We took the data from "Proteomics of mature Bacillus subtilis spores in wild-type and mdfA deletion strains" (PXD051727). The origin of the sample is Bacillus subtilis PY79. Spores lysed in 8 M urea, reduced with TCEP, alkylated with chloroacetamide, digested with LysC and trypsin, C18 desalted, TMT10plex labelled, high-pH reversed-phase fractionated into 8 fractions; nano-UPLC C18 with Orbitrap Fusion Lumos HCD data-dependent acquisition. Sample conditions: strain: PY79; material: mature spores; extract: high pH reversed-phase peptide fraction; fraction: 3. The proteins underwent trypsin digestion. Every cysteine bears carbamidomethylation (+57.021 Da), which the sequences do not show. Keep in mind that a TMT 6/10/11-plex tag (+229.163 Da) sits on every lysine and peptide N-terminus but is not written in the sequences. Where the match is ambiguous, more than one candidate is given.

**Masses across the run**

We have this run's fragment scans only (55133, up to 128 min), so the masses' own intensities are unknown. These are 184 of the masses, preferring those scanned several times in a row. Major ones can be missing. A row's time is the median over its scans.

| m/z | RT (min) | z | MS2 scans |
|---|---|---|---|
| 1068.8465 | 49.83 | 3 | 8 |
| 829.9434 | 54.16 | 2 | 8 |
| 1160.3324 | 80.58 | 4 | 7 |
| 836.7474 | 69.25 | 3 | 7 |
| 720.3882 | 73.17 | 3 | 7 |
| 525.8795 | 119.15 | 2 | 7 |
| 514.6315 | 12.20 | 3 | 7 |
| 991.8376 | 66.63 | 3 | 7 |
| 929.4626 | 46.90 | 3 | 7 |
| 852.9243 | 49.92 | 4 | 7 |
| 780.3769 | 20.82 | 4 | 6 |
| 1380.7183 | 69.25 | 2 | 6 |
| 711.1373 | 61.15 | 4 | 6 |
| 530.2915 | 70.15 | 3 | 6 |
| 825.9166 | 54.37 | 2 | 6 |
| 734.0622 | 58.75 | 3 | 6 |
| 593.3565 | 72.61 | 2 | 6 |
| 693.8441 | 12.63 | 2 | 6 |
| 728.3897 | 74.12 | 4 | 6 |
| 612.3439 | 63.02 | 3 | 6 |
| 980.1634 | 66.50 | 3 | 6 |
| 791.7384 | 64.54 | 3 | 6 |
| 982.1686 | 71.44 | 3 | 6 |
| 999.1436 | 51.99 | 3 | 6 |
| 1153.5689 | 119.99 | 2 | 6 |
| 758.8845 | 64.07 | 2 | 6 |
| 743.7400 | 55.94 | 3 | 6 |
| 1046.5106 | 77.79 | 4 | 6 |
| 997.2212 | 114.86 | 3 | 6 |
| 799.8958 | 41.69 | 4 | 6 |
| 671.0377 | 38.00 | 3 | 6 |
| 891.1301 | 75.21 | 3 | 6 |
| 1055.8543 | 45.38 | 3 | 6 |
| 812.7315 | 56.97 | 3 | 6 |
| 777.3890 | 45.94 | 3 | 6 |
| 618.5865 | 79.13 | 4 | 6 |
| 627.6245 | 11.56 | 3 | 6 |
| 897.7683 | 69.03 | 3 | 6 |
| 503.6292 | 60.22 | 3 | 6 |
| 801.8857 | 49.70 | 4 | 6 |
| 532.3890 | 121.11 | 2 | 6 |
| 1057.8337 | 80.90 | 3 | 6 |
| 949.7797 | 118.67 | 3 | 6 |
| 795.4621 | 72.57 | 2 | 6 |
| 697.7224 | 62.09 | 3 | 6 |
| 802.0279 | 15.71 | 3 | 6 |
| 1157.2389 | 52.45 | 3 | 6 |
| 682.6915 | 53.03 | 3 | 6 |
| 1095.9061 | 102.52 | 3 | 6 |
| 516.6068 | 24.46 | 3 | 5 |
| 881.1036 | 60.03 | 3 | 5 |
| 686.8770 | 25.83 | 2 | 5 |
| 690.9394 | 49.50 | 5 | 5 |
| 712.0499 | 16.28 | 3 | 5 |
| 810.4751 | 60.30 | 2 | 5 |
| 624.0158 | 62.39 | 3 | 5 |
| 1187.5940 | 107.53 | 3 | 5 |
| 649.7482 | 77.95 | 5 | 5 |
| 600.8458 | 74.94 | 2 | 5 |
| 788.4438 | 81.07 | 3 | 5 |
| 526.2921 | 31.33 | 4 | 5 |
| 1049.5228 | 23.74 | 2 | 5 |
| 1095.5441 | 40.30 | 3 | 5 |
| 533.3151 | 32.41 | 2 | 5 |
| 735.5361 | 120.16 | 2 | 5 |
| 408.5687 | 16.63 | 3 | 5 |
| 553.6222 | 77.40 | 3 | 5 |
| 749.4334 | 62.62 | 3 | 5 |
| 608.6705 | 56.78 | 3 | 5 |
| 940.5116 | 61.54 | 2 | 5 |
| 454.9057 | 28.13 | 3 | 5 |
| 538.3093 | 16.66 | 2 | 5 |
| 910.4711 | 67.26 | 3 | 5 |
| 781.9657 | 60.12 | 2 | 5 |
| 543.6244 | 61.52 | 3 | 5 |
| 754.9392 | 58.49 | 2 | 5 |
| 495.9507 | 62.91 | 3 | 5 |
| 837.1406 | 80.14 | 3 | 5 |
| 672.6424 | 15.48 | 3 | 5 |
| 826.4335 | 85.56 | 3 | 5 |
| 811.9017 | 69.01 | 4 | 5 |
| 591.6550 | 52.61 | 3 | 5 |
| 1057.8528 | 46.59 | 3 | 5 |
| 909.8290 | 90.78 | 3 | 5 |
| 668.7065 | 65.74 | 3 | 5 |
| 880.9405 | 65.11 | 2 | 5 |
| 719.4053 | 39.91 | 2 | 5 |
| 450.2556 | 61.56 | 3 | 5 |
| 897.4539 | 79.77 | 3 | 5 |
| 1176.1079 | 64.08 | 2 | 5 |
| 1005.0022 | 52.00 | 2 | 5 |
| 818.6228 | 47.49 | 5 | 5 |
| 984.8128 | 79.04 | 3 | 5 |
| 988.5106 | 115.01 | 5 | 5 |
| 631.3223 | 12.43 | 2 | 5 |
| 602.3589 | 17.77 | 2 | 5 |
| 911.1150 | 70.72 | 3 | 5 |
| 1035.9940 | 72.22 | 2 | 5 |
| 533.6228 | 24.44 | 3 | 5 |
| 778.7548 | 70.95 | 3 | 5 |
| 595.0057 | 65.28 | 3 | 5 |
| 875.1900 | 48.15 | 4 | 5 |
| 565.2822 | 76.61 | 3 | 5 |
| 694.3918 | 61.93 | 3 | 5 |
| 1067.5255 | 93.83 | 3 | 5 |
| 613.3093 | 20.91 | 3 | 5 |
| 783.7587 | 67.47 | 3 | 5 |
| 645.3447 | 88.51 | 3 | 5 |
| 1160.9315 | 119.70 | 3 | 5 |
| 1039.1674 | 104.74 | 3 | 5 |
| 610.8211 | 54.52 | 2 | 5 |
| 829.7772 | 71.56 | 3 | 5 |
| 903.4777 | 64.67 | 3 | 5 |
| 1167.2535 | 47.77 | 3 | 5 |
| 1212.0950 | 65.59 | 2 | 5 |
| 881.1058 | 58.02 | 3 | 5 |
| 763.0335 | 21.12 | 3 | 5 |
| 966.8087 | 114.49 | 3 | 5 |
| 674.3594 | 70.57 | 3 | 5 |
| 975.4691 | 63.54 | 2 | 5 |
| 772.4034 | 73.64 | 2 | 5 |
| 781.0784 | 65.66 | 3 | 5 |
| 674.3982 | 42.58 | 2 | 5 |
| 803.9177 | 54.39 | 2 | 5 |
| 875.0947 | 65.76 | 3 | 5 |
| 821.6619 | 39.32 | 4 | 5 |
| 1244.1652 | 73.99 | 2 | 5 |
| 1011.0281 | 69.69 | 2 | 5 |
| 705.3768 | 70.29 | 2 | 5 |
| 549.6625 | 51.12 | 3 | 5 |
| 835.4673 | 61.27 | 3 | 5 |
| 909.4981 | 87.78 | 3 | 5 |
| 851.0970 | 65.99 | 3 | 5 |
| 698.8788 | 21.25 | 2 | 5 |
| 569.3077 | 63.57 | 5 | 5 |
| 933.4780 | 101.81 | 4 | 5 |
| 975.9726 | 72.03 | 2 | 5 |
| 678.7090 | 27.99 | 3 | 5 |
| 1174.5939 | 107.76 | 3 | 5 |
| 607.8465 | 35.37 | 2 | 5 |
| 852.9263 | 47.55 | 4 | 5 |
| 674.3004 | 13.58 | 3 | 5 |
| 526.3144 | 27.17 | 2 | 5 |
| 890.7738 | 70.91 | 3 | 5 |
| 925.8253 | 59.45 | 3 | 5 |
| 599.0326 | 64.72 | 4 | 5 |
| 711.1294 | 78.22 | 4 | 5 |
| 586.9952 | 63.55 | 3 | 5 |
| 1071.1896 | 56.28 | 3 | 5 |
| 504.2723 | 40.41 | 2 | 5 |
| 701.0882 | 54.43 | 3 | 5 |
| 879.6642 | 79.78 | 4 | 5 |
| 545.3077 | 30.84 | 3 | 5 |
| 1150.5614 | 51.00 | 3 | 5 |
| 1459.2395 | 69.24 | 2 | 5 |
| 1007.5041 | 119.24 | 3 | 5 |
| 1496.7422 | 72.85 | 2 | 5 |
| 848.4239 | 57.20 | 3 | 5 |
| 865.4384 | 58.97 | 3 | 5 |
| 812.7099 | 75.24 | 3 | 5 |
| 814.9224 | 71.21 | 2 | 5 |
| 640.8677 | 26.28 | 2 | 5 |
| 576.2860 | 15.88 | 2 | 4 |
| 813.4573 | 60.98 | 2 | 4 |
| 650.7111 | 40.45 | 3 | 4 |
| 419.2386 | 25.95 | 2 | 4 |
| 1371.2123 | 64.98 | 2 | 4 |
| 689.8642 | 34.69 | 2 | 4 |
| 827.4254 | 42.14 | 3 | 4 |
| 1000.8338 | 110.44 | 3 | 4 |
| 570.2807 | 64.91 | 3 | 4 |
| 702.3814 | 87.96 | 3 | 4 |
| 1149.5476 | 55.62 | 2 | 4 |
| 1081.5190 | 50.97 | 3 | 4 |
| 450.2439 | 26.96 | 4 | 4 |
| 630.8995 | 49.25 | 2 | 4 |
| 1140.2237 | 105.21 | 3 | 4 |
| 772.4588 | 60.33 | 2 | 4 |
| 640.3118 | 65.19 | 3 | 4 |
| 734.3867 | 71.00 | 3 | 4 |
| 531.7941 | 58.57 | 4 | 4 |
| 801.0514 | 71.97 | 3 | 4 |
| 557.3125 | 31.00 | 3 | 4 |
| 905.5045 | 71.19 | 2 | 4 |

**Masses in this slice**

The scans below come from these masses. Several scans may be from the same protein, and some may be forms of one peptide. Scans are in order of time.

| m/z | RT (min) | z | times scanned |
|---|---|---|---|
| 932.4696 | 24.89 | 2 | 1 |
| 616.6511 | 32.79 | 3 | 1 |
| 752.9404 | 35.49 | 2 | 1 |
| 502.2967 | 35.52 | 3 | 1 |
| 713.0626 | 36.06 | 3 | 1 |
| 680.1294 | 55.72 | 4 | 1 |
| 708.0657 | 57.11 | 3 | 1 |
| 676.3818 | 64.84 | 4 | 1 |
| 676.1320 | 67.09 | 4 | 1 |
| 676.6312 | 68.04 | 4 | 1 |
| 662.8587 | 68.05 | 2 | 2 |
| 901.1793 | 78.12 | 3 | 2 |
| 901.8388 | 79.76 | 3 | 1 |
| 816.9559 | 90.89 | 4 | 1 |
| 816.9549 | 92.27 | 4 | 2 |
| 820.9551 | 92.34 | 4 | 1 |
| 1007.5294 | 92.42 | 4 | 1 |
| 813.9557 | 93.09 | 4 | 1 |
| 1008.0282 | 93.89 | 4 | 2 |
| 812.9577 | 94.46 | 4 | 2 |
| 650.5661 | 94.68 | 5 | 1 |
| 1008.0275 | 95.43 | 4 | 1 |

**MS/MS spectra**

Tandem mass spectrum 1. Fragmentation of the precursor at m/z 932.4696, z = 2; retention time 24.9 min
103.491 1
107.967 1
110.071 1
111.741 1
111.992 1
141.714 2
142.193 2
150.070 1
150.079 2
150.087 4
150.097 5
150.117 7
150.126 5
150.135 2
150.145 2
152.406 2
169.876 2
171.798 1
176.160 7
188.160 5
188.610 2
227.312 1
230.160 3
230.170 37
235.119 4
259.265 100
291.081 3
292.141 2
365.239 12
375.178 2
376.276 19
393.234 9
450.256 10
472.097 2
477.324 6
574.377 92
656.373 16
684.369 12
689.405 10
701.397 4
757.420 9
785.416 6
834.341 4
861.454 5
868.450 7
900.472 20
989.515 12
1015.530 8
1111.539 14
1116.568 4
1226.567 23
Peak assignments: 376.276 (y1 +K); 477.324 (y2 +T); 574.377 (y3 +P); 689.405 (y4 +D); 861.454 (y6 +GD); 393.234 (b1 +Y); 450.256 (b2 +G); 684.369 (b4 +PH); 785.416 (b5 +T); 1015.530 (y8-CH4SO); 1116.568 (y9-CH4SO); 868.450 (b6-CH4SO); 1111.539 (b9-CH4SO); 1226.567 (b10-CH4SO); 365.239 (a1); 656.373 (a4); 757.420 (a5); 900.472 (parent-CH4SO²⁺); 292.141 (internal GPH); 110.071 (H immonium); 230.170 (cleaved tag)
Best match: YGPHTM(ox)AGDDPTK - 99%

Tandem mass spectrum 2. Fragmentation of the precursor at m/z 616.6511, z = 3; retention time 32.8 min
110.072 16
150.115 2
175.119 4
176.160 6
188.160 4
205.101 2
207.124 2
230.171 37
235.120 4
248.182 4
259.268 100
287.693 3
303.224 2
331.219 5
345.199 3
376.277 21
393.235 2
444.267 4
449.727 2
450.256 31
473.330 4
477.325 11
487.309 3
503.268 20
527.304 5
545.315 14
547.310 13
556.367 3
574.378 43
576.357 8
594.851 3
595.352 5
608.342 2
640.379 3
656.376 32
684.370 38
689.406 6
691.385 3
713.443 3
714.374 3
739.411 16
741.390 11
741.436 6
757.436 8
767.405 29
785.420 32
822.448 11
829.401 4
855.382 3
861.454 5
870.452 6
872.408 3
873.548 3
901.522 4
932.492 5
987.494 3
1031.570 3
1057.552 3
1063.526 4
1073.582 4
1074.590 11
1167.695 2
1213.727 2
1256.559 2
Against scan 1, the neutral mass is about 15.99 Da lighter. The peaks in common include scan 1's b2, b4, b5, y1, y2, y3, y4 and y6.
Peak assignments: 376.277 (y1 +K); 477.325 (y2 +T); 574.378 (y3 +P); 287.693 (y3²⁺); 689.406 (y4 +D); 861.454 (y6 +GD); 932.492 (y7 +A); 1063.526 (y8 +M); 393.235 (b1 +Y); 450.256 (b2 +G); 547.310 (b3 +P); 684.370 (b4 +H); 785.420 (b5 +T); 987.494 (b7 +MA); 556.367 (y3-H2O); 767.405 (b5-H2O); 449.727 (b6-H2O²⁺); 1256.559 (b10-H2O); 656.376 (a4); 207.124 (internal PH-CO); 235.120 (internal PH); 110.072 (H immonium); 230.171 (cleaved tag)
Best match: YGPHTMAGDDPTK - 99%

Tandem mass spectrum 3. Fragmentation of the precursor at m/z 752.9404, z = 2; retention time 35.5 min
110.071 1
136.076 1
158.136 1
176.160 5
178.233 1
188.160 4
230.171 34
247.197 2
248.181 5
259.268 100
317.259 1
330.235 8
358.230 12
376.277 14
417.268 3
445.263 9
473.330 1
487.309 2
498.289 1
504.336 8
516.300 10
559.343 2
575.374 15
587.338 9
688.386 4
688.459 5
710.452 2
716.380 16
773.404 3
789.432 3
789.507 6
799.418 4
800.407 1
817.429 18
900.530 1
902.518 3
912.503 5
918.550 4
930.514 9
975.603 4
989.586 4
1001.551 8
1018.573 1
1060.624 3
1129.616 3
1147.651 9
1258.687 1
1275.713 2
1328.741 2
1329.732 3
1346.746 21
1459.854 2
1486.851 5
Peak assignments: 376.277 (y1 +K); 504.336 (y2 +Q); 575.374 (y3 +A); 688.459 (y4 +I); 789.507 (y5 +T); 918.550 (y6 +E); 989.586 (y7 +A); 1060.624 (y8 +A); 1147.651 (y9 +S); 358.230 (b1 +Q); 445.263 (b2 +S); 516.300 (b3 +A); 587.338 (b4 +A); 716.380 (b5 +E); 817.429 (b6 +T); 930.514 (b7 +I); 1001.551 (b8 +A); 1129.616 (b9 +Q); 487.309 (y2-NH3); 498.289 (b3-H2O); 799.418 (b6-H2O); 800.407 (b6-NH3); 912.503 (b7-H2O); 330.235 (a1); 417.268 (a2); 559.343 (a4); 688.386 (a5); 789.432 (a6); 902.518 (a7); 230.171 (cleaved tag)
Best match: QSAAETIAQK - 99%

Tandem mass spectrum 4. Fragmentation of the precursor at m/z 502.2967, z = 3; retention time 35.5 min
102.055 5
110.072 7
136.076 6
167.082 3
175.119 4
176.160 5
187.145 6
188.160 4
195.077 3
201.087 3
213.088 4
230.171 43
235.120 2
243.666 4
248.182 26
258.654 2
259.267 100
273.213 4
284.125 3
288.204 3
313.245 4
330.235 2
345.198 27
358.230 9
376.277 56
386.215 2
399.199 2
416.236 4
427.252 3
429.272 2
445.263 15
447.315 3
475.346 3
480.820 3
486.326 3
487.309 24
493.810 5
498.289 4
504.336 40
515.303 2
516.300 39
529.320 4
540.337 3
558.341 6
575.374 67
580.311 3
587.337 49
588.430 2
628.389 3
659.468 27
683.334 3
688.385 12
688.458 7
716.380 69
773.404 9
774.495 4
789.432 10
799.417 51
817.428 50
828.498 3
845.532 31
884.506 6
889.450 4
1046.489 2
Same neutral mass as scan 3, in a different charge state and at about the same time. Recurring here: scan 3's b3, b4, b5, b6, y1, y2, y3 and y4.
Peak assignments: 376.277 (y1 +K); 504.336 (y2 +Q); 575.374 (y3 +A); 688.458 (y4 +I); 358.230 (b1 +Q); 445.263 (b2 +S); 516.300 (b3 +A); 587.337 (b4 +A); 716.380 (b5 +E); 817.428 (b6 +T); 486.326 (y2-H2O); 487.309 (y2-NH3); 427.252 (b2-H2O); 498.289 (b3-H2O); 799.417 (b6-H2O); 330.235 (a1); 688.385 (a5); 789.432 (a6); 201.087 (internal AE); 102.055 (E immonium); 230.171 (cleaved tag)
Best match: QSAAETIAQK - 99%

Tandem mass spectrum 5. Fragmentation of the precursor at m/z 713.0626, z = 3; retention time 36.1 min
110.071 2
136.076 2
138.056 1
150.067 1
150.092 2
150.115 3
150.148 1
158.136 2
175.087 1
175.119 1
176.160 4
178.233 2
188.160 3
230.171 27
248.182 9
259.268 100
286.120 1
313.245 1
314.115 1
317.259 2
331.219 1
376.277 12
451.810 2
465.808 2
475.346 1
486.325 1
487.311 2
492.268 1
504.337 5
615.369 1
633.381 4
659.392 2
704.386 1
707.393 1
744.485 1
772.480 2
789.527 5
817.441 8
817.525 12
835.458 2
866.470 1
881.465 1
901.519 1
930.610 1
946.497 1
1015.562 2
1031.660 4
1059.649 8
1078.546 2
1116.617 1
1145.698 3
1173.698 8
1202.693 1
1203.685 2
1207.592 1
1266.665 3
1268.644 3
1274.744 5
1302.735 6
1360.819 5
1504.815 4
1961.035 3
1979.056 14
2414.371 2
Peak assignments: 376.277 (y1 +K); 504.337 (y2 +Q); 633.381 (y3 +E); 835.458 (y4 +W(ox)); 1078.546 (y6 +NE); 1207.592 (y7 +E); 331.219 (b1 +T); 817.525 (b3 +KE); 930.610 (b4 +I); 465.808 (b4²⁺); 1059.649 (b5 +E); 1173.698 (b6 +N); 1302.735 (b7 +E); 1504.815 (b8 +W(ox)); 817.441 (b9²⁺ +E); 881.465 (b10²⁺ +Q); 486.325 (y2-H2O); 487.311 (y2-NH3); 615.369 (y3-H2O); 946.497 (y5-H2O); 789.527 (a3); 1031.660 (a5); 1145.698 (a6); 1274.744 (a7); 707.393 (parent-NH3³⁺); 230.171 (cleaved tag)
Best match: TKEIENEW(ox)EQK - 90%

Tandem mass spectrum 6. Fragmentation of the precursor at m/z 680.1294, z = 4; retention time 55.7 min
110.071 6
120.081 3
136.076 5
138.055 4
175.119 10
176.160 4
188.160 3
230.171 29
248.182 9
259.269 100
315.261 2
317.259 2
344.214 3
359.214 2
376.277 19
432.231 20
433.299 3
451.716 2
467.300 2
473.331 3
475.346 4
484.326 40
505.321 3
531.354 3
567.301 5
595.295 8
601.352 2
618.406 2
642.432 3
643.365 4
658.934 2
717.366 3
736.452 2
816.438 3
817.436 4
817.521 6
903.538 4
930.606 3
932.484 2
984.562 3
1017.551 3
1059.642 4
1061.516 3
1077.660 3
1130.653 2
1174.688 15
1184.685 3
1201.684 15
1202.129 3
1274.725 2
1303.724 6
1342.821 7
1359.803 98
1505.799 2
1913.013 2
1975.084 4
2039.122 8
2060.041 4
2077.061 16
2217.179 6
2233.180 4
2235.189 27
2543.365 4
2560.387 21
Peak assignments: 175.119 (y1 +R); 484.326 (y4 +PLV); 817.521 (b3 +TKE); 930.606 (b4 +I); 1059.642 (b5 +E); 817.436 (b9²⁺); 467.300 (y4-NH3); 643.365 (b7-NH3²⁺); 2217.179 (b12-NH3); 230.171 (cleaved tag)
Best match: TKEIENEW(ox)EQKDPLVR - 35% or other - 65%

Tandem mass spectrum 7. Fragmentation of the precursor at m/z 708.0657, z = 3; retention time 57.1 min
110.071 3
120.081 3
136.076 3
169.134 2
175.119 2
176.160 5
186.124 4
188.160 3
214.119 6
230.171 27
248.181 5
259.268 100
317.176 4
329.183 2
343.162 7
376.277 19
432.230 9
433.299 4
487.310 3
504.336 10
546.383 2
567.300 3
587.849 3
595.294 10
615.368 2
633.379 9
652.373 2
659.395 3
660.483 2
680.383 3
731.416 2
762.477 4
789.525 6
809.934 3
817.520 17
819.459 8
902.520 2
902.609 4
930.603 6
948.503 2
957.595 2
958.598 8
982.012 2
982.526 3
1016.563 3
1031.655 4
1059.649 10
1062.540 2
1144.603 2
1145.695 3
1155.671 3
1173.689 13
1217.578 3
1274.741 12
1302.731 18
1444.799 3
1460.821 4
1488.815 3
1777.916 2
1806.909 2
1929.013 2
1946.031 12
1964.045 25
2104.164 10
Peak assignments: 376.277 (y1 +K); 504.336 (y2 +Q); 633.379 (y3 +E); 819.459 (y4 +W); 948.503 (y5 +E); 1062.540 (y6 +N); 817.520 (b3 +TKE); 930.603 (b4 +I); 1059.649 (b5 +E); 1173.689 (b6 +N); 1302.731 (b7 +E); 1488.815 (b8 +W); 487.310 (y2-NH3); 615.368 (y3-H2O); 1155.671 (b6-H2O); 660.483 (a2); 789.525 (a3); 902.609 (a4); 1031.655 (a5); 1145.695 (a6); 1274.741 (a7); 1460.821 (a8); 230.171 (cleaved tag)
Best match: TKEIENEWEQK isolated at M+1 - 99%

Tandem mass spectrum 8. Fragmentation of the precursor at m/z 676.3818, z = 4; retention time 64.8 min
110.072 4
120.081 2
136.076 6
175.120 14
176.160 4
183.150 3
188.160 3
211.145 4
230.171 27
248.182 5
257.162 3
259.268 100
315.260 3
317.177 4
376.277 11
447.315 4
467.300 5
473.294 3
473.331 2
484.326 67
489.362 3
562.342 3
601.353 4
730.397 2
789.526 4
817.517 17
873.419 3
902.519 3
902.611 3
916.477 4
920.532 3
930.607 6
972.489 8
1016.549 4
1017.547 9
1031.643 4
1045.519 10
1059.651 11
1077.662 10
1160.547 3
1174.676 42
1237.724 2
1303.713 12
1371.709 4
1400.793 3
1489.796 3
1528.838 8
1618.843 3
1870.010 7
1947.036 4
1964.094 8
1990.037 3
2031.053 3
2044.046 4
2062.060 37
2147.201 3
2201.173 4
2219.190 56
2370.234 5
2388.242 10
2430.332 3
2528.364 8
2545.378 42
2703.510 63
Relative to scan 5, the neutral mass is about 565.33 Da heavier. Recurring here: scan 5's b3, b4 and b5.
Peak assignments: 175.120 (y1 +R); 484.326 (y4 +PLV); 1528.838 (y10); 817.517 (b3 +TKE); 930.607 (b4 +I); 1059.651 (b5 +E); 1174.676 (b6 +N(deam)); 1303.713 (b7 +E); 1489.796 (b8 +W); 1618.843 (b9 +E); 2219.190 (b12 +QKD); 257.162 (y2-NH3); 467.300 (y4-NH3); 2201.173 (b12-H2O); 789.526 (a3); 902.611 (a4); 601.353 (internal QKD); 730.397 (internal EQKD); 230.171 (cleaved tag)
Best match: TKEIEN(deam)EWEQKDPLVR - 99%

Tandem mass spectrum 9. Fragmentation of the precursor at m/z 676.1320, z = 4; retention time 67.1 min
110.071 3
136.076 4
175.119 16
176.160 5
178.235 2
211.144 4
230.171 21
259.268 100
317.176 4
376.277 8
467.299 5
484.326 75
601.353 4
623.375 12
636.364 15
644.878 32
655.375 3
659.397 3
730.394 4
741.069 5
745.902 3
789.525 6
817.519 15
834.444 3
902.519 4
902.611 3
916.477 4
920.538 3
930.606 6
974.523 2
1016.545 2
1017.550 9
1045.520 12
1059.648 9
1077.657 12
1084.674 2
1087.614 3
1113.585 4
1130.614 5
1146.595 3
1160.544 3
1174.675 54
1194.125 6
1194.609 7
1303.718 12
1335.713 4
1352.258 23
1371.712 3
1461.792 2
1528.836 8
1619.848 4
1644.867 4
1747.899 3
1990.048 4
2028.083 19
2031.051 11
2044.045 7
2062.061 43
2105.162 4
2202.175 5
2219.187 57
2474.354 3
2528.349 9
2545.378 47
Relative to scan 8, the neutral mass is about 1.00 Da lighter. Shared peaks include scan 8's b3, b4, b5, y1, y4 and y10.
Peak assignments: 175.119 (y1 +R); 484.326 (y4 +PLV); 1084.674 (y7 +QKD); 1528.836 (y10 +EWE); 817.519 (b3 +TKE); 930.606 (b4 +I); 1059.648 (b5 +E); 467.299 (y4-NH3); 789.525 (a3); 902.611 (a4); 230.171 (cleaved tag)
Best match: TKEIENEWEQKDPLVR - 90%

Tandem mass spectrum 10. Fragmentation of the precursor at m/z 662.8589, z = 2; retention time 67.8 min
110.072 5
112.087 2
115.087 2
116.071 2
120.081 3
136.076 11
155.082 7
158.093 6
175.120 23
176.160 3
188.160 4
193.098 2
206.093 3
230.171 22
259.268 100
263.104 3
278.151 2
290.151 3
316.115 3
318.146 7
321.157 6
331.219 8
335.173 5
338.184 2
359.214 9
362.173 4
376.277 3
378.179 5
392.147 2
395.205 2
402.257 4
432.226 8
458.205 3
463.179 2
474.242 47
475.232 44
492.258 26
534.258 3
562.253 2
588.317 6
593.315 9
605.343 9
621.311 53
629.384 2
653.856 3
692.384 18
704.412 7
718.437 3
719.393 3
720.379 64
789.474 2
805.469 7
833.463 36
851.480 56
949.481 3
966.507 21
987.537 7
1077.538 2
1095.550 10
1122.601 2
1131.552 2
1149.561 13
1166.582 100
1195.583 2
Peak assignments: 175.120 (y1 +R); 338.184 (y2 +Y); 395.205 (y3 +G); 492.258 (y4 +P); 605.343 (y5 +L); 704.412 (y6 +V); 851.480 (y7 +F); 966.507 (y8 +D); 359.214 (b1 +E); 474.242 (b2 +D); 621.311 (b3 +F); 720.379 (b4 +V); 833.463 (b5 +L); 987.537 (b7 +PG); 158.093 (y1-NH3); 321.157 (y2-NH3); 378.179 (y3-NH3); 475.232 (y4-NH3); 588.317 (y5-NH3); 949.481 (y8-NH3); 331.219 (a1); 593.315 (a3); 692.384 (a4); 805.469 (a5); 653.856 (parent-H2O²⁺); 155.082 (internal PG); 263.104 (internal DF); 318.146 (internal PGY); 362.173 (internal DFV); 112.087 (R-NH3 immonium); 120.081 (F immonium); 136.076 (Y immonium); 230.171 (cleaved tag)
Best match: EDFVLPGYR - 99%

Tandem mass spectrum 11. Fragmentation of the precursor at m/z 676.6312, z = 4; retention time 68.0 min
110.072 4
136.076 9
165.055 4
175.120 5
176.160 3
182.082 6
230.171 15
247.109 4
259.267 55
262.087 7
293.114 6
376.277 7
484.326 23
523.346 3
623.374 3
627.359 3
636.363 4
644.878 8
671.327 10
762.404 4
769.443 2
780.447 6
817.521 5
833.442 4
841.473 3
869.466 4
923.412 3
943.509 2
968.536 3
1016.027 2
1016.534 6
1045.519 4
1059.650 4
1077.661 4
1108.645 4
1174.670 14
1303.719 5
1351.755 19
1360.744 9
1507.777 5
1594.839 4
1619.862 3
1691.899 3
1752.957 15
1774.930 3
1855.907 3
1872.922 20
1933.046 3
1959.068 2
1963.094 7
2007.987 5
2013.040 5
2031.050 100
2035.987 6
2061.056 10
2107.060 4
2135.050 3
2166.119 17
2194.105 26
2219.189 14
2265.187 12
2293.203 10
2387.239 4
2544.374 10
Peak assignments: 175.120 (y1 +R); 484.326 (y4 +PLV); 817.521 (b3 +TKE); 1059.650 (b5 +IE); 1174.670 (b6 +N(deam)); 1303.719 (b7 +E); 2219.189 (b12); 1351.755 (parent²⁺); 230.171 (cleaved tag)
Best match: TKEIEN(deam)EWEQKDPLVR isolated at M+1 - 50% or other - 50%

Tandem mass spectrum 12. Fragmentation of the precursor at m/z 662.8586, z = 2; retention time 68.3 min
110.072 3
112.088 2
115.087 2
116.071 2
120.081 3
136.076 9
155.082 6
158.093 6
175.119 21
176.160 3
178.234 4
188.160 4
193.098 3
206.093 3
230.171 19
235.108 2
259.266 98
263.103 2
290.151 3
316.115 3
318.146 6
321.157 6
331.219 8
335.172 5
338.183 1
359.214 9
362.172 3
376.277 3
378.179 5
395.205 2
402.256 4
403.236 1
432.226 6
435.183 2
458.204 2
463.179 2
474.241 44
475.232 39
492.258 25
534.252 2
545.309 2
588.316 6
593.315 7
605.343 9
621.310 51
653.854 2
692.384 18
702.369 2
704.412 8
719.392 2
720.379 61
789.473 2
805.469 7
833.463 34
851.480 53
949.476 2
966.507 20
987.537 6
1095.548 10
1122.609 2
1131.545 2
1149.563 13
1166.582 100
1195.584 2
Same precursor as scan 10. Recurring here: scan 10's y1, y2, y3, y4, y5, y6, y7 and y8.
Peak assignments: 175.119 (y1 +R); 338.183 (y2 +Y); 395.205 (y3 +G); 492.258 (y4 +P); 605.343 (y5 +L); 704.412 (y6 +V); 851.480 (y7 +F); 966.507 (y8 +D); 359.214 (b1 +E); 474.241 (b2 +D); 621.310 (b3 +F); 720.379 (b4 +V); 833.463 (b5 +L); 987.537 (b7 +PG); 158.093 (y1-NH3); 321.157 (y2-NH3); 378.179 (y3-NH3); 475.232 (y4-NH3); 588.316 (y5-NH3); 949.476 (y8-NH3); 702.369 (b4-H2O); 331.219 (a1); 593.315 (a3); 692.384 (a4); 805.469 (a5); 653.854 (parent-H2O²⁺); 155.082 (internal PG); 235.108 (internal DF-CO); 263.103 (internal DF); 318.146 (internal PGY); 362.172 (internal DFV); 112.088 (R-NH3 immonium); 120.081 (F immonium); 136.076 (Y immonium); 230.171 (cleaved tag)
Best match: EDFVLPGYR - 99%

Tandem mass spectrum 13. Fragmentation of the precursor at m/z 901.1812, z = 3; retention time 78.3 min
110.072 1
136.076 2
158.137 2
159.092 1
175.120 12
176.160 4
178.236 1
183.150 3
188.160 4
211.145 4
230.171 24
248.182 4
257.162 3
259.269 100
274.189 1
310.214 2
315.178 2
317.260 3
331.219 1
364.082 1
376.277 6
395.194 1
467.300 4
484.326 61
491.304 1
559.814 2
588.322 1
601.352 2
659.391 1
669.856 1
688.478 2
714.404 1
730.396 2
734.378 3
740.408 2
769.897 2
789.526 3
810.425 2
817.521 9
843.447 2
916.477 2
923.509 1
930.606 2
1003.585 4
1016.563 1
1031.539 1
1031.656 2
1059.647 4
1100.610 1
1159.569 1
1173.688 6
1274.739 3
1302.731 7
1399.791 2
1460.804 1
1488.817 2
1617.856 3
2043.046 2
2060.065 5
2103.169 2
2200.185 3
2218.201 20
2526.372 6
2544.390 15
The same neutral mass as scan 9, at another charge, but 11 min later. The peaks in common include scan 9's b3, b4, b5, y1 and y4.
Peak assignments: 175.120 (y1 +R); 274.189 (y2 +V); 484.326 (y4 +PL); 1399.791 (y9); 331.219 (b1 +T); 688.478 (b2 +K); 817.521 (b3 +E); 930.606 (b4 +I); 1059.647 (b5 +E); 1173.688 (b6 +N); 1302.731 (b7 +E); 1488.817 (b8 +W); 1617.856 (b9 +E); 2103.169 (b11 +QK); 2218.201 (b12 +D); 257.162 (y2-NH3); 467.300 (y4-NH3); 2200.185 (b12-H2O); 789.526 (a3); 1031.656 (a5); 1274.739 (a7); 310.214 (internal PLV); 601.352 (internal QKD); 730.396 (internal EQKD); 159.092 (W immonium); 230.171 (cleaved tag)
Best match: TKEIENEWEQKDPLVR - 90%

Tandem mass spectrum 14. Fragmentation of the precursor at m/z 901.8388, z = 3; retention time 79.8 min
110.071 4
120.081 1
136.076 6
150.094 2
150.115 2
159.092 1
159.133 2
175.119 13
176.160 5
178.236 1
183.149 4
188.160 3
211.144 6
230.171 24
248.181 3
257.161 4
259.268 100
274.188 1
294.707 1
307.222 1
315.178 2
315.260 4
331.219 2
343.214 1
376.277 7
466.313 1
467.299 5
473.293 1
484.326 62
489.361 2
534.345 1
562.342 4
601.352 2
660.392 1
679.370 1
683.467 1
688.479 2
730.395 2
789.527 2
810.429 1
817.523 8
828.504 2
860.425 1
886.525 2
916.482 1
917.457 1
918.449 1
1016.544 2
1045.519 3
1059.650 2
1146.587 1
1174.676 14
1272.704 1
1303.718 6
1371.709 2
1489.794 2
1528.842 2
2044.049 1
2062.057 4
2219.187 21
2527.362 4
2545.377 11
Peak assignments: 175.119 (y1 +R); 274.188 (y2 +V); 484.326 (y4 +PL); 1528.842 (y10); 331.219 (b1 +T); 688.479 (b2 +K); 817.523 (b3 +E); 1059.650 (b5 +IE); 1174.676 (b6 +N(deam)); 1303.718 (b7 +E); 1489.794 (b8 +W); 2219.187 (b12); 257.161 (y2-NH3); 466.313 (y4-H2O); 467.299 (y4-NH3); 789.527 (a3); 601.352 (internal QKD); 730.395 (internal EQKD); 159.092 (W immonium); 230.171 (cleaved tag)
Best match: TKEIEN(deam)EWEQKDPLVR isolated at M+1 - 90%

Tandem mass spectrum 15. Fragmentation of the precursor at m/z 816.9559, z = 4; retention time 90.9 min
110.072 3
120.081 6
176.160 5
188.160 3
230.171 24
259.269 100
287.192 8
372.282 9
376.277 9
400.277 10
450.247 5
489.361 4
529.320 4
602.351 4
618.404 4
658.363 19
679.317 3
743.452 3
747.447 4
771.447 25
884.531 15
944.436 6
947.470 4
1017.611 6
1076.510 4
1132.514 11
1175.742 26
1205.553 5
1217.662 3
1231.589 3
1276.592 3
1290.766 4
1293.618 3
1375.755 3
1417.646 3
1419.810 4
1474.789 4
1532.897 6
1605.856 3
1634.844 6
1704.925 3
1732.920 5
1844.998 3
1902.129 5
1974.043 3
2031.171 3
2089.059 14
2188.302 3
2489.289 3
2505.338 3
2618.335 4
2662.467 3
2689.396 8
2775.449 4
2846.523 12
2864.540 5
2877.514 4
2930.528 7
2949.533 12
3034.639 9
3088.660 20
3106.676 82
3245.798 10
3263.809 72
Peak assignments: 376.277 (y1 +K); 489.361 (y2 +I); 618.404 (y3 +E); 747.447 (y4 +E); 1175.742 (y6 +AK); 1290.766 (y7 +D); 1419.810 (y8 +E); 1532.897 (y9 +I); 287.192 (b1 +G); 400.277 (b2 +L); 602.351 (b3 +W(ox)); 947.470 (b6 +SEE); 1076.510 (b7 +E); 1205.553 (b8 +E); 1276.592 (b9 +A); 1732.920 (b11 +KV); 372.282 (a2); 1704.925 (a11); 230.171 (cleaved tag)
Best match: GLW(ox)SEEEEAKVIEDAKEEIK - 90%

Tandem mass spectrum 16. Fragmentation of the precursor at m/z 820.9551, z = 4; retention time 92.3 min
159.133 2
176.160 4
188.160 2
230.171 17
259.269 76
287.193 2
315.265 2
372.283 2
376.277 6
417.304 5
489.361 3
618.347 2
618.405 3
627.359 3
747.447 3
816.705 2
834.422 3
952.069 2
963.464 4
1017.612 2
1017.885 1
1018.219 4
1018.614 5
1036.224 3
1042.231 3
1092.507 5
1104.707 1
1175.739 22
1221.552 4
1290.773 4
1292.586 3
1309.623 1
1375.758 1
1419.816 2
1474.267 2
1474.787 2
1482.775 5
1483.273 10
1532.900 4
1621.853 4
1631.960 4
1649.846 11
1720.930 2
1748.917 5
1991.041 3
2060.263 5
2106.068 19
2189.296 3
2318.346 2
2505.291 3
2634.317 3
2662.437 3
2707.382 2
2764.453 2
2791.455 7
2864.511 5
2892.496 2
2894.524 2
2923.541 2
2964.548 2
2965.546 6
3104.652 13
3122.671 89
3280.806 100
Against scan 15, the neutral mass is about 16.00 Da heavier. Shared peaks include that scan's y1, y2, y3, y4, y6, y7, y8 and y9. Shifted by that mass: scan 15's b3 to 618.347, b6 to 963.464, b7 to 1092.507, b8 to 1221.552, b9 to 1292.586.
Peak assignments: 376.277 (y1 +K); 489.361 (y2 +I); 618.405 (y3 +E); 747.447 (y4 +E); 1104.707 (y5 +K); 1175.739 (y6 +A); 1290.773 (y7 +D); 1419.816 (y8 +E); 1532.900 (y9 +I); 1631.960 (y10 +V); 2060.263 (y12 +AK); 2189.296 (y13 +E); 2318.346 (y14 +E); 287.193 (b1 +G); 618.347 (b3 +LW(diox)); 834.422 (b5 +SE); 963.464 (b6 +E); 1092.507 (b7 +E); 1221.552 (b8 +E); 1292.586 (b9 +A); 1649.846 (b10 +K); 1748.917 (b11 +V); 1991.041 (b13 +IE); 2106.068 (b14 +D); 2864.511 (y18-NH3); 372.283 (a2); 1621.853 (a10); 1720.930 (a11); 816.705 (parent-NH3⁴⁺); 3280.806 (parent); 230.171 (cleaved tag)
Best match: GLW(diox)SEEEEAKVIEDAKEEIK - 90%

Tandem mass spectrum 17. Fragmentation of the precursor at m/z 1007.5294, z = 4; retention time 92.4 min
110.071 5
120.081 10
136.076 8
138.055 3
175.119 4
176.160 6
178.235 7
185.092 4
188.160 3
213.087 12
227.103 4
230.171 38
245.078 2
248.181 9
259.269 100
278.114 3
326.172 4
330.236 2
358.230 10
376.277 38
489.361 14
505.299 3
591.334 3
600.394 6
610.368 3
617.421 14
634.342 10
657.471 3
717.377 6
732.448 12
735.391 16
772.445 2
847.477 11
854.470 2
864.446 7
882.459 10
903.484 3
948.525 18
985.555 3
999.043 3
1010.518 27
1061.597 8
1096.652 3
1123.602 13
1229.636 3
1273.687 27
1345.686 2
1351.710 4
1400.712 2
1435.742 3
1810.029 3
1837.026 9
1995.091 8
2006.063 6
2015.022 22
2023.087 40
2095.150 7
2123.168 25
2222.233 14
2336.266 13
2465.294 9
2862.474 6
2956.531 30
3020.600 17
Peak assignments: 376.277 (y1 +K); 489.361 (y2 +L); 617.421 (y3 +Q); 732.448 (y4 +D); 847.477 (y5 +D); 948.525 (y6 +T); 1273.687 (y9 +PDL); 358.230 (b1 +Q); 505.299 (b2 +F); 634.342 (b3 +E); 735.391 (b4 +T); 882.459 (b5 +F); 1010.518 (b6 +Q); 1123.602 (b7 +I); 1351.710 (b9 +LN(deam)); 2222.233 (b15); 2336.266 (b16 +N); 2465.294 (b17 +E); 600.394 (y3-NH3); 717.377 (b4-H2O); 864.446 (b5-H2O); 2006.063 (b13-H2O); 330.236 (a1); 185.092 (internal PD-CO); 213.087 (internal PD); 245.078 (internal N(deam)E); 326.172 (internal PDL); 120.081 (F immonium); 230.171 (cleaved tag)
Best match: QFETFQILN(deam)EKGEVVNEAAM(ox)PDLTDDQLK - 60% or QFETFQILNEKGEVVN(deam)EAAM(ox)PDLTDDQLK - 15% or QFETFQILNEKGEVVNEAAM(ox)PDLTDDQLK isolated at M+1 - 15%

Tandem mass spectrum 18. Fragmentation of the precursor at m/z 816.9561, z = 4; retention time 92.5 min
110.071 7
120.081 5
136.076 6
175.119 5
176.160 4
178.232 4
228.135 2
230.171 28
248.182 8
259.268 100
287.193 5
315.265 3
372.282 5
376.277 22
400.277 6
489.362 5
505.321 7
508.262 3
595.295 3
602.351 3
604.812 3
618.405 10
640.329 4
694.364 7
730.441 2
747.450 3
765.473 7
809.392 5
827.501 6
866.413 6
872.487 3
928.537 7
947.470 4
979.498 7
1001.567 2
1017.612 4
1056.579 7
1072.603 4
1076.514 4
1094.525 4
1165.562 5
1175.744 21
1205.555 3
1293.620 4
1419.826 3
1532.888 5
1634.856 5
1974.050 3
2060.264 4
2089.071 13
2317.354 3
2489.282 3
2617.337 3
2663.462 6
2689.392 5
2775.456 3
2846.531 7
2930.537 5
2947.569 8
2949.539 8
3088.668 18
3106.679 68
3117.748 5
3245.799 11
The same precursor as scan 15, but 2 min later. Recurring here: that scan's b8, y1, y2, y3, y4, y6, y8 and y9.
Peak assignments: 376.277 (y1 +K); 489.362 (y2 +I); 618.405 (y3 +E); 747.450 (y4 +E); 1175.744 (y6 +AK); 1419.826 (y8 +ED); 1532.888 (y9 +I); 2060.264 (y12 +AKV); 730.441 (y13³⁺ +E); 2663.462 (y17); 287.193 (b1 +G); 400.277 (b2 +L); 602.351 (b3 +W(ox)); 947.470 (b6 +SEE); 1076.514 (b7 +E); 1205.555 (b8 +E); 372.282 (a2); 230.171 (cleaved tag)
Best match: GLW(ox)SEEEEAKVIEDAKEEIK - 90%

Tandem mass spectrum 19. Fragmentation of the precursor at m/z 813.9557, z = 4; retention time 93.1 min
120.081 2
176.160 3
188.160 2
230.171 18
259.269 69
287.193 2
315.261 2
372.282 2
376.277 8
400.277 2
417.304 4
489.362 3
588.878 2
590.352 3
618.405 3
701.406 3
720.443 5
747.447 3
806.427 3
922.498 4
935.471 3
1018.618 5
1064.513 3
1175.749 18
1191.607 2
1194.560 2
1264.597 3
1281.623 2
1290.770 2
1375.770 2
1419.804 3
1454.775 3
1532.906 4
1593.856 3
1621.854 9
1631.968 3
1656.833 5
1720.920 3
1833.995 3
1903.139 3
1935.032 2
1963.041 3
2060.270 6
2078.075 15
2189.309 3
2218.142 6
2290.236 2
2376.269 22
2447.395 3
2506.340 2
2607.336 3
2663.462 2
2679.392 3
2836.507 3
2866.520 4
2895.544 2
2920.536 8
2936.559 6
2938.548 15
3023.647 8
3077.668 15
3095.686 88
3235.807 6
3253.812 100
Relative to scan 15, this peptide measures about 12.00 Da lighter. The peaks in common include scan 15's y1, y2, y3, y4, y6, y7, y8 and y9. Moved by the same mass: scan 15's b3 to 590.352, b6 to 935.471, b7 to 1064.513, b9 to 1264.597, b11 to 1720.920.
Peak assignments: 376.277 (y1 +K); 489.362 (y2 +I); 618.405 (y3 +E); 747.447 (y4 +E); 1175.749 (y6 +AK); 1290.770 (y7 +D); 1419.804 (y8 +E); 1532.906 (y9 +I); 1631.968 (y10 +V); 2060.270 (y12 +AK); 2189.309 (y13 +E); 2447.395 (y15 +EE); 2663.462 (y17 +SE); 287.193 (b1 +G); 400.277 (b2 +L); 590.352 (b3 +W(kyn)); 806.427 (b5 +SE); 935.471 (b6 +E); 1064.513 (b7 +E); 1264.597 (b9 +EA); 1621.854 (b10 +K); 1720.920 (b11 +V); 1833.995 (b12 +I); 1963.041 (b13 +E); 2078.075 (b14 +D); 701.406 (y8-H2O²⁺); 2836.507 (y18-NH3); 372.282 (a2); 1593.856 (a10); 230.171 (cleaved tag)
Best match: GLW(kyn)SEEEEAKVIEDAKEEIK - 90%

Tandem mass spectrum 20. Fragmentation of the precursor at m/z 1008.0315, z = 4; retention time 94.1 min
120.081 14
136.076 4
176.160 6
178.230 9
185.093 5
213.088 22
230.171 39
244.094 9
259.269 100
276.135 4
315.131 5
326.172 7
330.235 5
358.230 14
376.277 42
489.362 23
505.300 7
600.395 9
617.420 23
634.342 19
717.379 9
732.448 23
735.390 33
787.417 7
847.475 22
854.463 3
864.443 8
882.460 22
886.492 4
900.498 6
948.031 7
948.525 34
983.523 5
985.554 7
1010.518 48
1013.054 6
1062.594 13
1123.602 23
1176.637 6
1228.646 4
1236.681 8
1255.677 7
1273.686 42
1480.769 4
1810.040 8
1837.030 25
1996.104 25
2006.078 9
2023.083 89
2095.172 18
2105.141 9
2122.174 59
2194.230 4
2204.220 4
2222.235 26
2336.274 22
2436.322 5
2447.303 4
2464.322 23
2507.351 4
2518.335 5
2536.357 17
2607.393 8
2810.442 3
Peak assignments: 376.277 (y1 +K); 489.362 (y2 +L); 617.420 (y3 +Q); 732.448 (y4 +D); 847.475 (y5 +D); 948.525 (y6 +T); 1176.637 (y8 +DL); 1273.686 (y9 +P); 358.230 (b1 +Q); 505.300 (b2 +F); 634.342 (b3 +E); 735.390 (b4 +T); 882.460 (b5 +F); 1010.518 (b6 +Q); 1123.602 (b7 +I); 1236.681 (b8 +L); 1837.030 (b11 +NEK); 2023.083 (b13 +GE); 2122.174 (b14 +V); 2464.322 (b17 +VNE); 600.395 (y3-NH3); 1255.677 (y9-H2O); 717.379 (b4-H2O); 864.443 (b5-H2O); 2006.078 (b13-NH3); 2105.141 (b14-NH3); 2204.220 (b15-NH3); 2447.303 (b17-NH3); 2518.335 (b18-NH3); 330.235 (a1); 854.463 (a5); 2436.322 (a17); 185.093 (internal PD-CO); 213.088 (internal PD); 244.094 (internal NE); 276.135 (internal FQ); 315.131 (internal NEA); 326.172 (internal PDL); 120.081 (F immonium); 230.171 (cleaved tag)
Best match: QFETFQILNEKGEVVNEAAM(ox)PDLTDDQLK isolated at M+3 - 75% or QFETFQILNEKGEVVN(deam)EAAM(ox)PDLTDDQLK isolated at M+2 - 15% or QFETFQILN(deam)EKGEVVNEAAM(ox)PDLTDDQLK isolated at M+2 - 10%

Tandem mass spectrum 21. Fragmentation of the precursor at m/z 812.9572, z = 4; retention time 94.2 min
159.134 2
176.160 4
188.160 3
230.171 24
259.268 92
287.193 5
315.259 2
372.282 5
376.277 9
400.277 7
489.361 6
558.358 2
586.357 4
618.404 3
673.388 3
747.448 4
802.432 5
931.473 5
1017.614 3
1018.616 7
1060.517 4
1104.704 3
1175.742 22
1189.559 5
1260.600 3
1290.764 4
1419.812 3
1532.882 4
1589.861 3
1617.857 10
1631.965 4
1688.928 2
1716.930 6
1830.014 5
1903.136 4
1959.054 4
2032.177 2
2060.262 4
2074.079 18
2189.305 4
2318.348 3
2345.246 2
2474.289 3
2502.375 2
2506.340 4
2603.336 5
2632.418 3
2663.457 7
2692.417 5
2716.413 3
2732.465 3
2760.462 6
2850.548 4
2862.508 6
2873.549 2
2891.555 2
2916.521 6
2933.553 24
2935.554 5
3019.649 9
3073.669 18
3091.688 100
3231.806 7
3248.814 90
Relative to scan 19, the neutral mass is about 3.99 Da lighter. Shared peaks include that scan's y4, y6, y7, y8, y10, y12, y13 and y17. Moved by the same mass: scan 19's b3 to 586.357, b5 to 802.432, b6 to 931.473, b7 to 1060.517, b9 to 1260.600.
Peak assignments: 376.277 (y1 +K); 489.361 (y2 +I); 618.404 (y3 +E); 747.448 (y4 +E); 1104.704 (y5 +K); 1175.742 (y6 +A); 1290.764 (y7 +D); 1419.812 (y8 +E); 1631.965 (y10 +VI); 2060.262 (y12 +AK); 2189.305 (y13 +E); 2318.348 (y14 +E); 2663.457 (y17 +SEE); 287.193 (b1 +G); 400.277 (b2 +L); 586.357 (b3 +W); 673.388 (b4 +S); 802.432 (b5 +E); 931.473 (b6 +E); 1060.517 (b7 +E); 1189.559 (b8 +E); 1260.600 (b9 +A); 1617.857 (b10 +K); 1716.930 (b11 +V); 1830.014 (b12 +I); 1959.054 (b13 +E); 2074.079 (b14 +D); 2502.375 (b16 +AK); 2760.462 (b18 +EE); 2873.549 (b19 +I); 372.282 (a2); 558.358 (a3); 1589.861 (a10); 1688.928 (a11); 2732.465 (a18); 3248.814 (parent); 230.171 (cleaved tag)
Best match: GLWSEEEEAKVIEDAKEEIK - 99%

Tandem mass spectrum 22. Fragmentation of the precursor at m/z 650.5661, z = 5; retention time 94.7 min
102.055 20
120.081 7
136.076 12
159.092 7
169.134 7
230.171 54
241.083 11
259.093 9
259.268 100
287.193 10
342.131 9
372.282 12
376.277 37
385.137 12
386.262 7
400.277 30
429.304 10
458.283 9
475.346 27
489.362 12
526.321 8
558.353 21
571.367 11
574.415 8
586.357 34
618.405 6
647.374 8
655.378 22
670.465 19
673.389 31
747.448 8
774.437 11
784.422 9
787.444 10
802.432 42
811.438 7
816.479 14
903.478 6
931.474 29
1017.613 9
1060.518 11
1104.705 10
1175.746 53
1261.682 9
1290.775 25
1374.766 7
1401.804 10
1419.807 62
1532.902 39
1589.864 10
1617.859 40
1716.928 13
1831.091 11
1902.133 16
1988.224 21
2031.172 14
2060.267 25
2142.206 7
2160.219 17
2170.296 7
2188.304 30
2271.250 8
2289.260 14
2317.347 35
Same neutral mass as scan 21, at another charge and at about the same time. Shared peaks include that scan's y2, y3, y4, y5, y6, y7, y8 and y12.
Peak assignments: 376.277 (y1 +K); 489.362 (y2 +I); 618.405 (y3 +E); 747.448 (y4 +E); 1104.705 (y5 +K); 1175.746 (y6 +A); 1290.775 (y7 +D); 1419.807 (y8 +E); 1532.902 (y9 +I); 2060.267 (y12 +AKV); 287.193 (b1 +G); 400.277 (b2 +L); 586.357 (b3 +W); 673.389 (b4 +S); 802.432 (b5 +E); 931.474 (b6 +E); 1060.518 (b7 +E); 1617.859 (b10 +EAK); 1716.928 (b11 +V); 1401.804 (y8-H2O); 655.378 (b4-H2O); 784.422 (b5-H2O); 372.282 (a2); 774.437 (a5); 903.478 (a6); 1589.864 (a10); 241.083 (internal EE-H2O); 259.093 (internal EE); 429.304 (internal AK); 102.055 (E immonium); 159.092 (W immonium); 230.171 (cleaved tag)
Best match: GLWSEEEEAKVIEDAKEEIK - 99%

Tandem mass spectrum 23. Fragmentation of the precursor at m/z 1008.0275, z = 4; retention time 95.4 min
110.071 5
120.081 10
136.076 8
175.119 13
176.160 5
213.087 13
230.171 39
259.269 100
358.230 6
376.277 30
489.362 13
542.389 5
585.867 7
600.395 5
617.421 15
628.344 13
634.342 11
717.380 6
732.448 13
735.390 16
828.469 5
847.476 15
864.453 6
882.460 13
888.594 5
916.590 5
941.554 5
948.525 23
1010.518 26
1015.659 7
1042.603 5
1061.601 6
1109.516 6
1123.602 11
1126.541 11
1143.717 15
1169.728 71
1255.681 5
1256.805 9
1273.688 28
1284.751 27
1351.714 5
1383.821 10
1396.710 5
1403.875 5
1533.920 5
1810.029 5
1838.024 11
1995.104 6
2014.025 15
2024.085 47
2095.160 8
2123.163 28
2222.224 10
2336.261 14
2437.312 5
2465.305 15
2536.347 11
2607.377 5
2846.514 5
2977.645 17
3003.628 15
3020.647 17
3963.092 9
Peak assignments: 376.277 (y1 +K); 489.362 (y2 +L); 617.421 (y3 +Q); 732.448 (y4 +D); 847.476 (y5 +D); 948.525 (y6 +T); 1061.601 (y7 +L); 1273.688 (y9 +PD); 358.230 (b1 +Q); 634.342 (b3 +FE); 735.390 (b4 +T); 882.460 (b5 +F); 1010.518 (b6 +Q); 1123.602 (b7 +I); 1351.714 (b9 +LN(deam)); 1838.024 (b11 +EK); 2024.085 (b13 +GE); 2123.163 (b14 +V); 2222.224 (b15 +V); 2336.261 (b16 +N); 2465.305 (b17 +E); 2536.347 (b18 +A); 2607.377 (b19 +A); 600.395 (y3-NH3); 1255.681 (y9-H2O); 628.344 (y9-H2O²⁺); 717.380 (b4-H2O); 864.453 (b5-H2O); 1810.029 (a11); 2095.160 (a14); 2437.312 (a17); 213.087 (internal PD); 120.081 (F immonium); 230.171 (cleaved tag)
Best match: QFETFQILN(deam)EKGEVVNEAAM(ox)PDLTDDQLK isolated at M+2 - 90%

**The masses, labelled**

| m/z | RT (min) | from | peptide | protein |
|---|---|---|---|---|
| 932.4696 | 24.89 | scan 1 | YGPHTM(ox)AGDDPTK | pdhA |
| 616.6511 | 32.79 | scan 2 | YGPHTMAGDDPTK | pdhA |
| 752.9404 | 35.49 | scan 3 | QSAAETIAQK | pdhA |
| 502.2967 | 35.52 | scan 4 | QSAAETIAQK | pdhA |
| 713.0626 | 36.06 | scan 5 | TKEIENEW(ox)EQK | pdhA |
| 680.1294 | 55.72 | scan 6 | TKEIENEW(ox)EQKDPLVR (only a guess) | pdhA, if the peptide is right |
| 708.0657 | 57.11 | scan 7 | TKEIENEWEQK isolated at M+1 | pdhA |
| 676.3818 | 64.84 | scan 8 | TKEIEN(deam)EWEQKDPLVR | pdhA |
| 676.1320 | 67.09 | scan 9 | TKEIENEWEQKDPLVR | pdhA |
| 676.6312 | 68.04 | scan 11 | TKEIEN(deam)EWEQKDPLVR isolated at M+1 (uncertain) | pdhA, if the peptide is right |
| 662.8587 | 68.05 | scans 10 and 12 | EDFVLPGYR | pdhA |
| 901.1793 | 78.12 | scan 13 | TKEIENEWEQKDPLVR | pdhA |
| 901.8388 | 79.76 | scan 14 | TKEIEN(deam)EWEQKDPLVR isolated at M+1 | pdhA |
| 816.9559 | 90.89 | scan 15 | GLW(ox)SEEEEAKVIEDAKEEIK | pdhA |
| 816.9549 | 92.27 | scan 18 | GLW(ox)SEEEEAKVIEDAKEEIK | pdhA |
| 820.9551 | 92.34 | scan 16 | GLW(diox)SEEEEAKVIEDAKEEIK | pdhA |
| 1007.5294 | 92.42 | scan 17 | QFETFQILN(deam)EKGEVVNEAAM(ox)PDLTDDQLK (modification uncertain) | pdhA |
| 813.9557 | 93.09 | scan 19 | GLW(kyn)SEEEEAKVIEDAKEEIK | pdhA |
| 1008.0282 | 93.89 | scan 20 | QFETFQILNEKGEVVNEAAM(ox)PDLTDDQLK isolated at M+3 (uncertain) | pdhA |
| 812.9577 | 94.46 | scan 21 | GLWSEEEEAKVIEDAKEEIK | pdhA |
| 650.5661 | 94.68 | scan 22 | GLWSEEEEAKVIEDAKEEIK | pdhA |
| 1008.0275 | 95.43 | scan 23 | QFETFQILN(deam)EKGEVVNEAAM(ox)PDLTDDQLK isolated at M+2 | pdhA |

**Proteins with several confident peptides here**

- Scans 1, 2, 3, 4, 5, 7, 8, 9, 10, 12, 13, 14, 15, 16, 17, 18, 19, 20, 21, 22 and 23: 7 peptides of Pyruvate dehydrogenase E1 component subunit alpha (pdhA, P21881). These scans cover residues 22-50, 98-106, 216-225, 271-283, 286-301 and 310-329 of its 371 residues. Scans 6 and 11 may belong here too.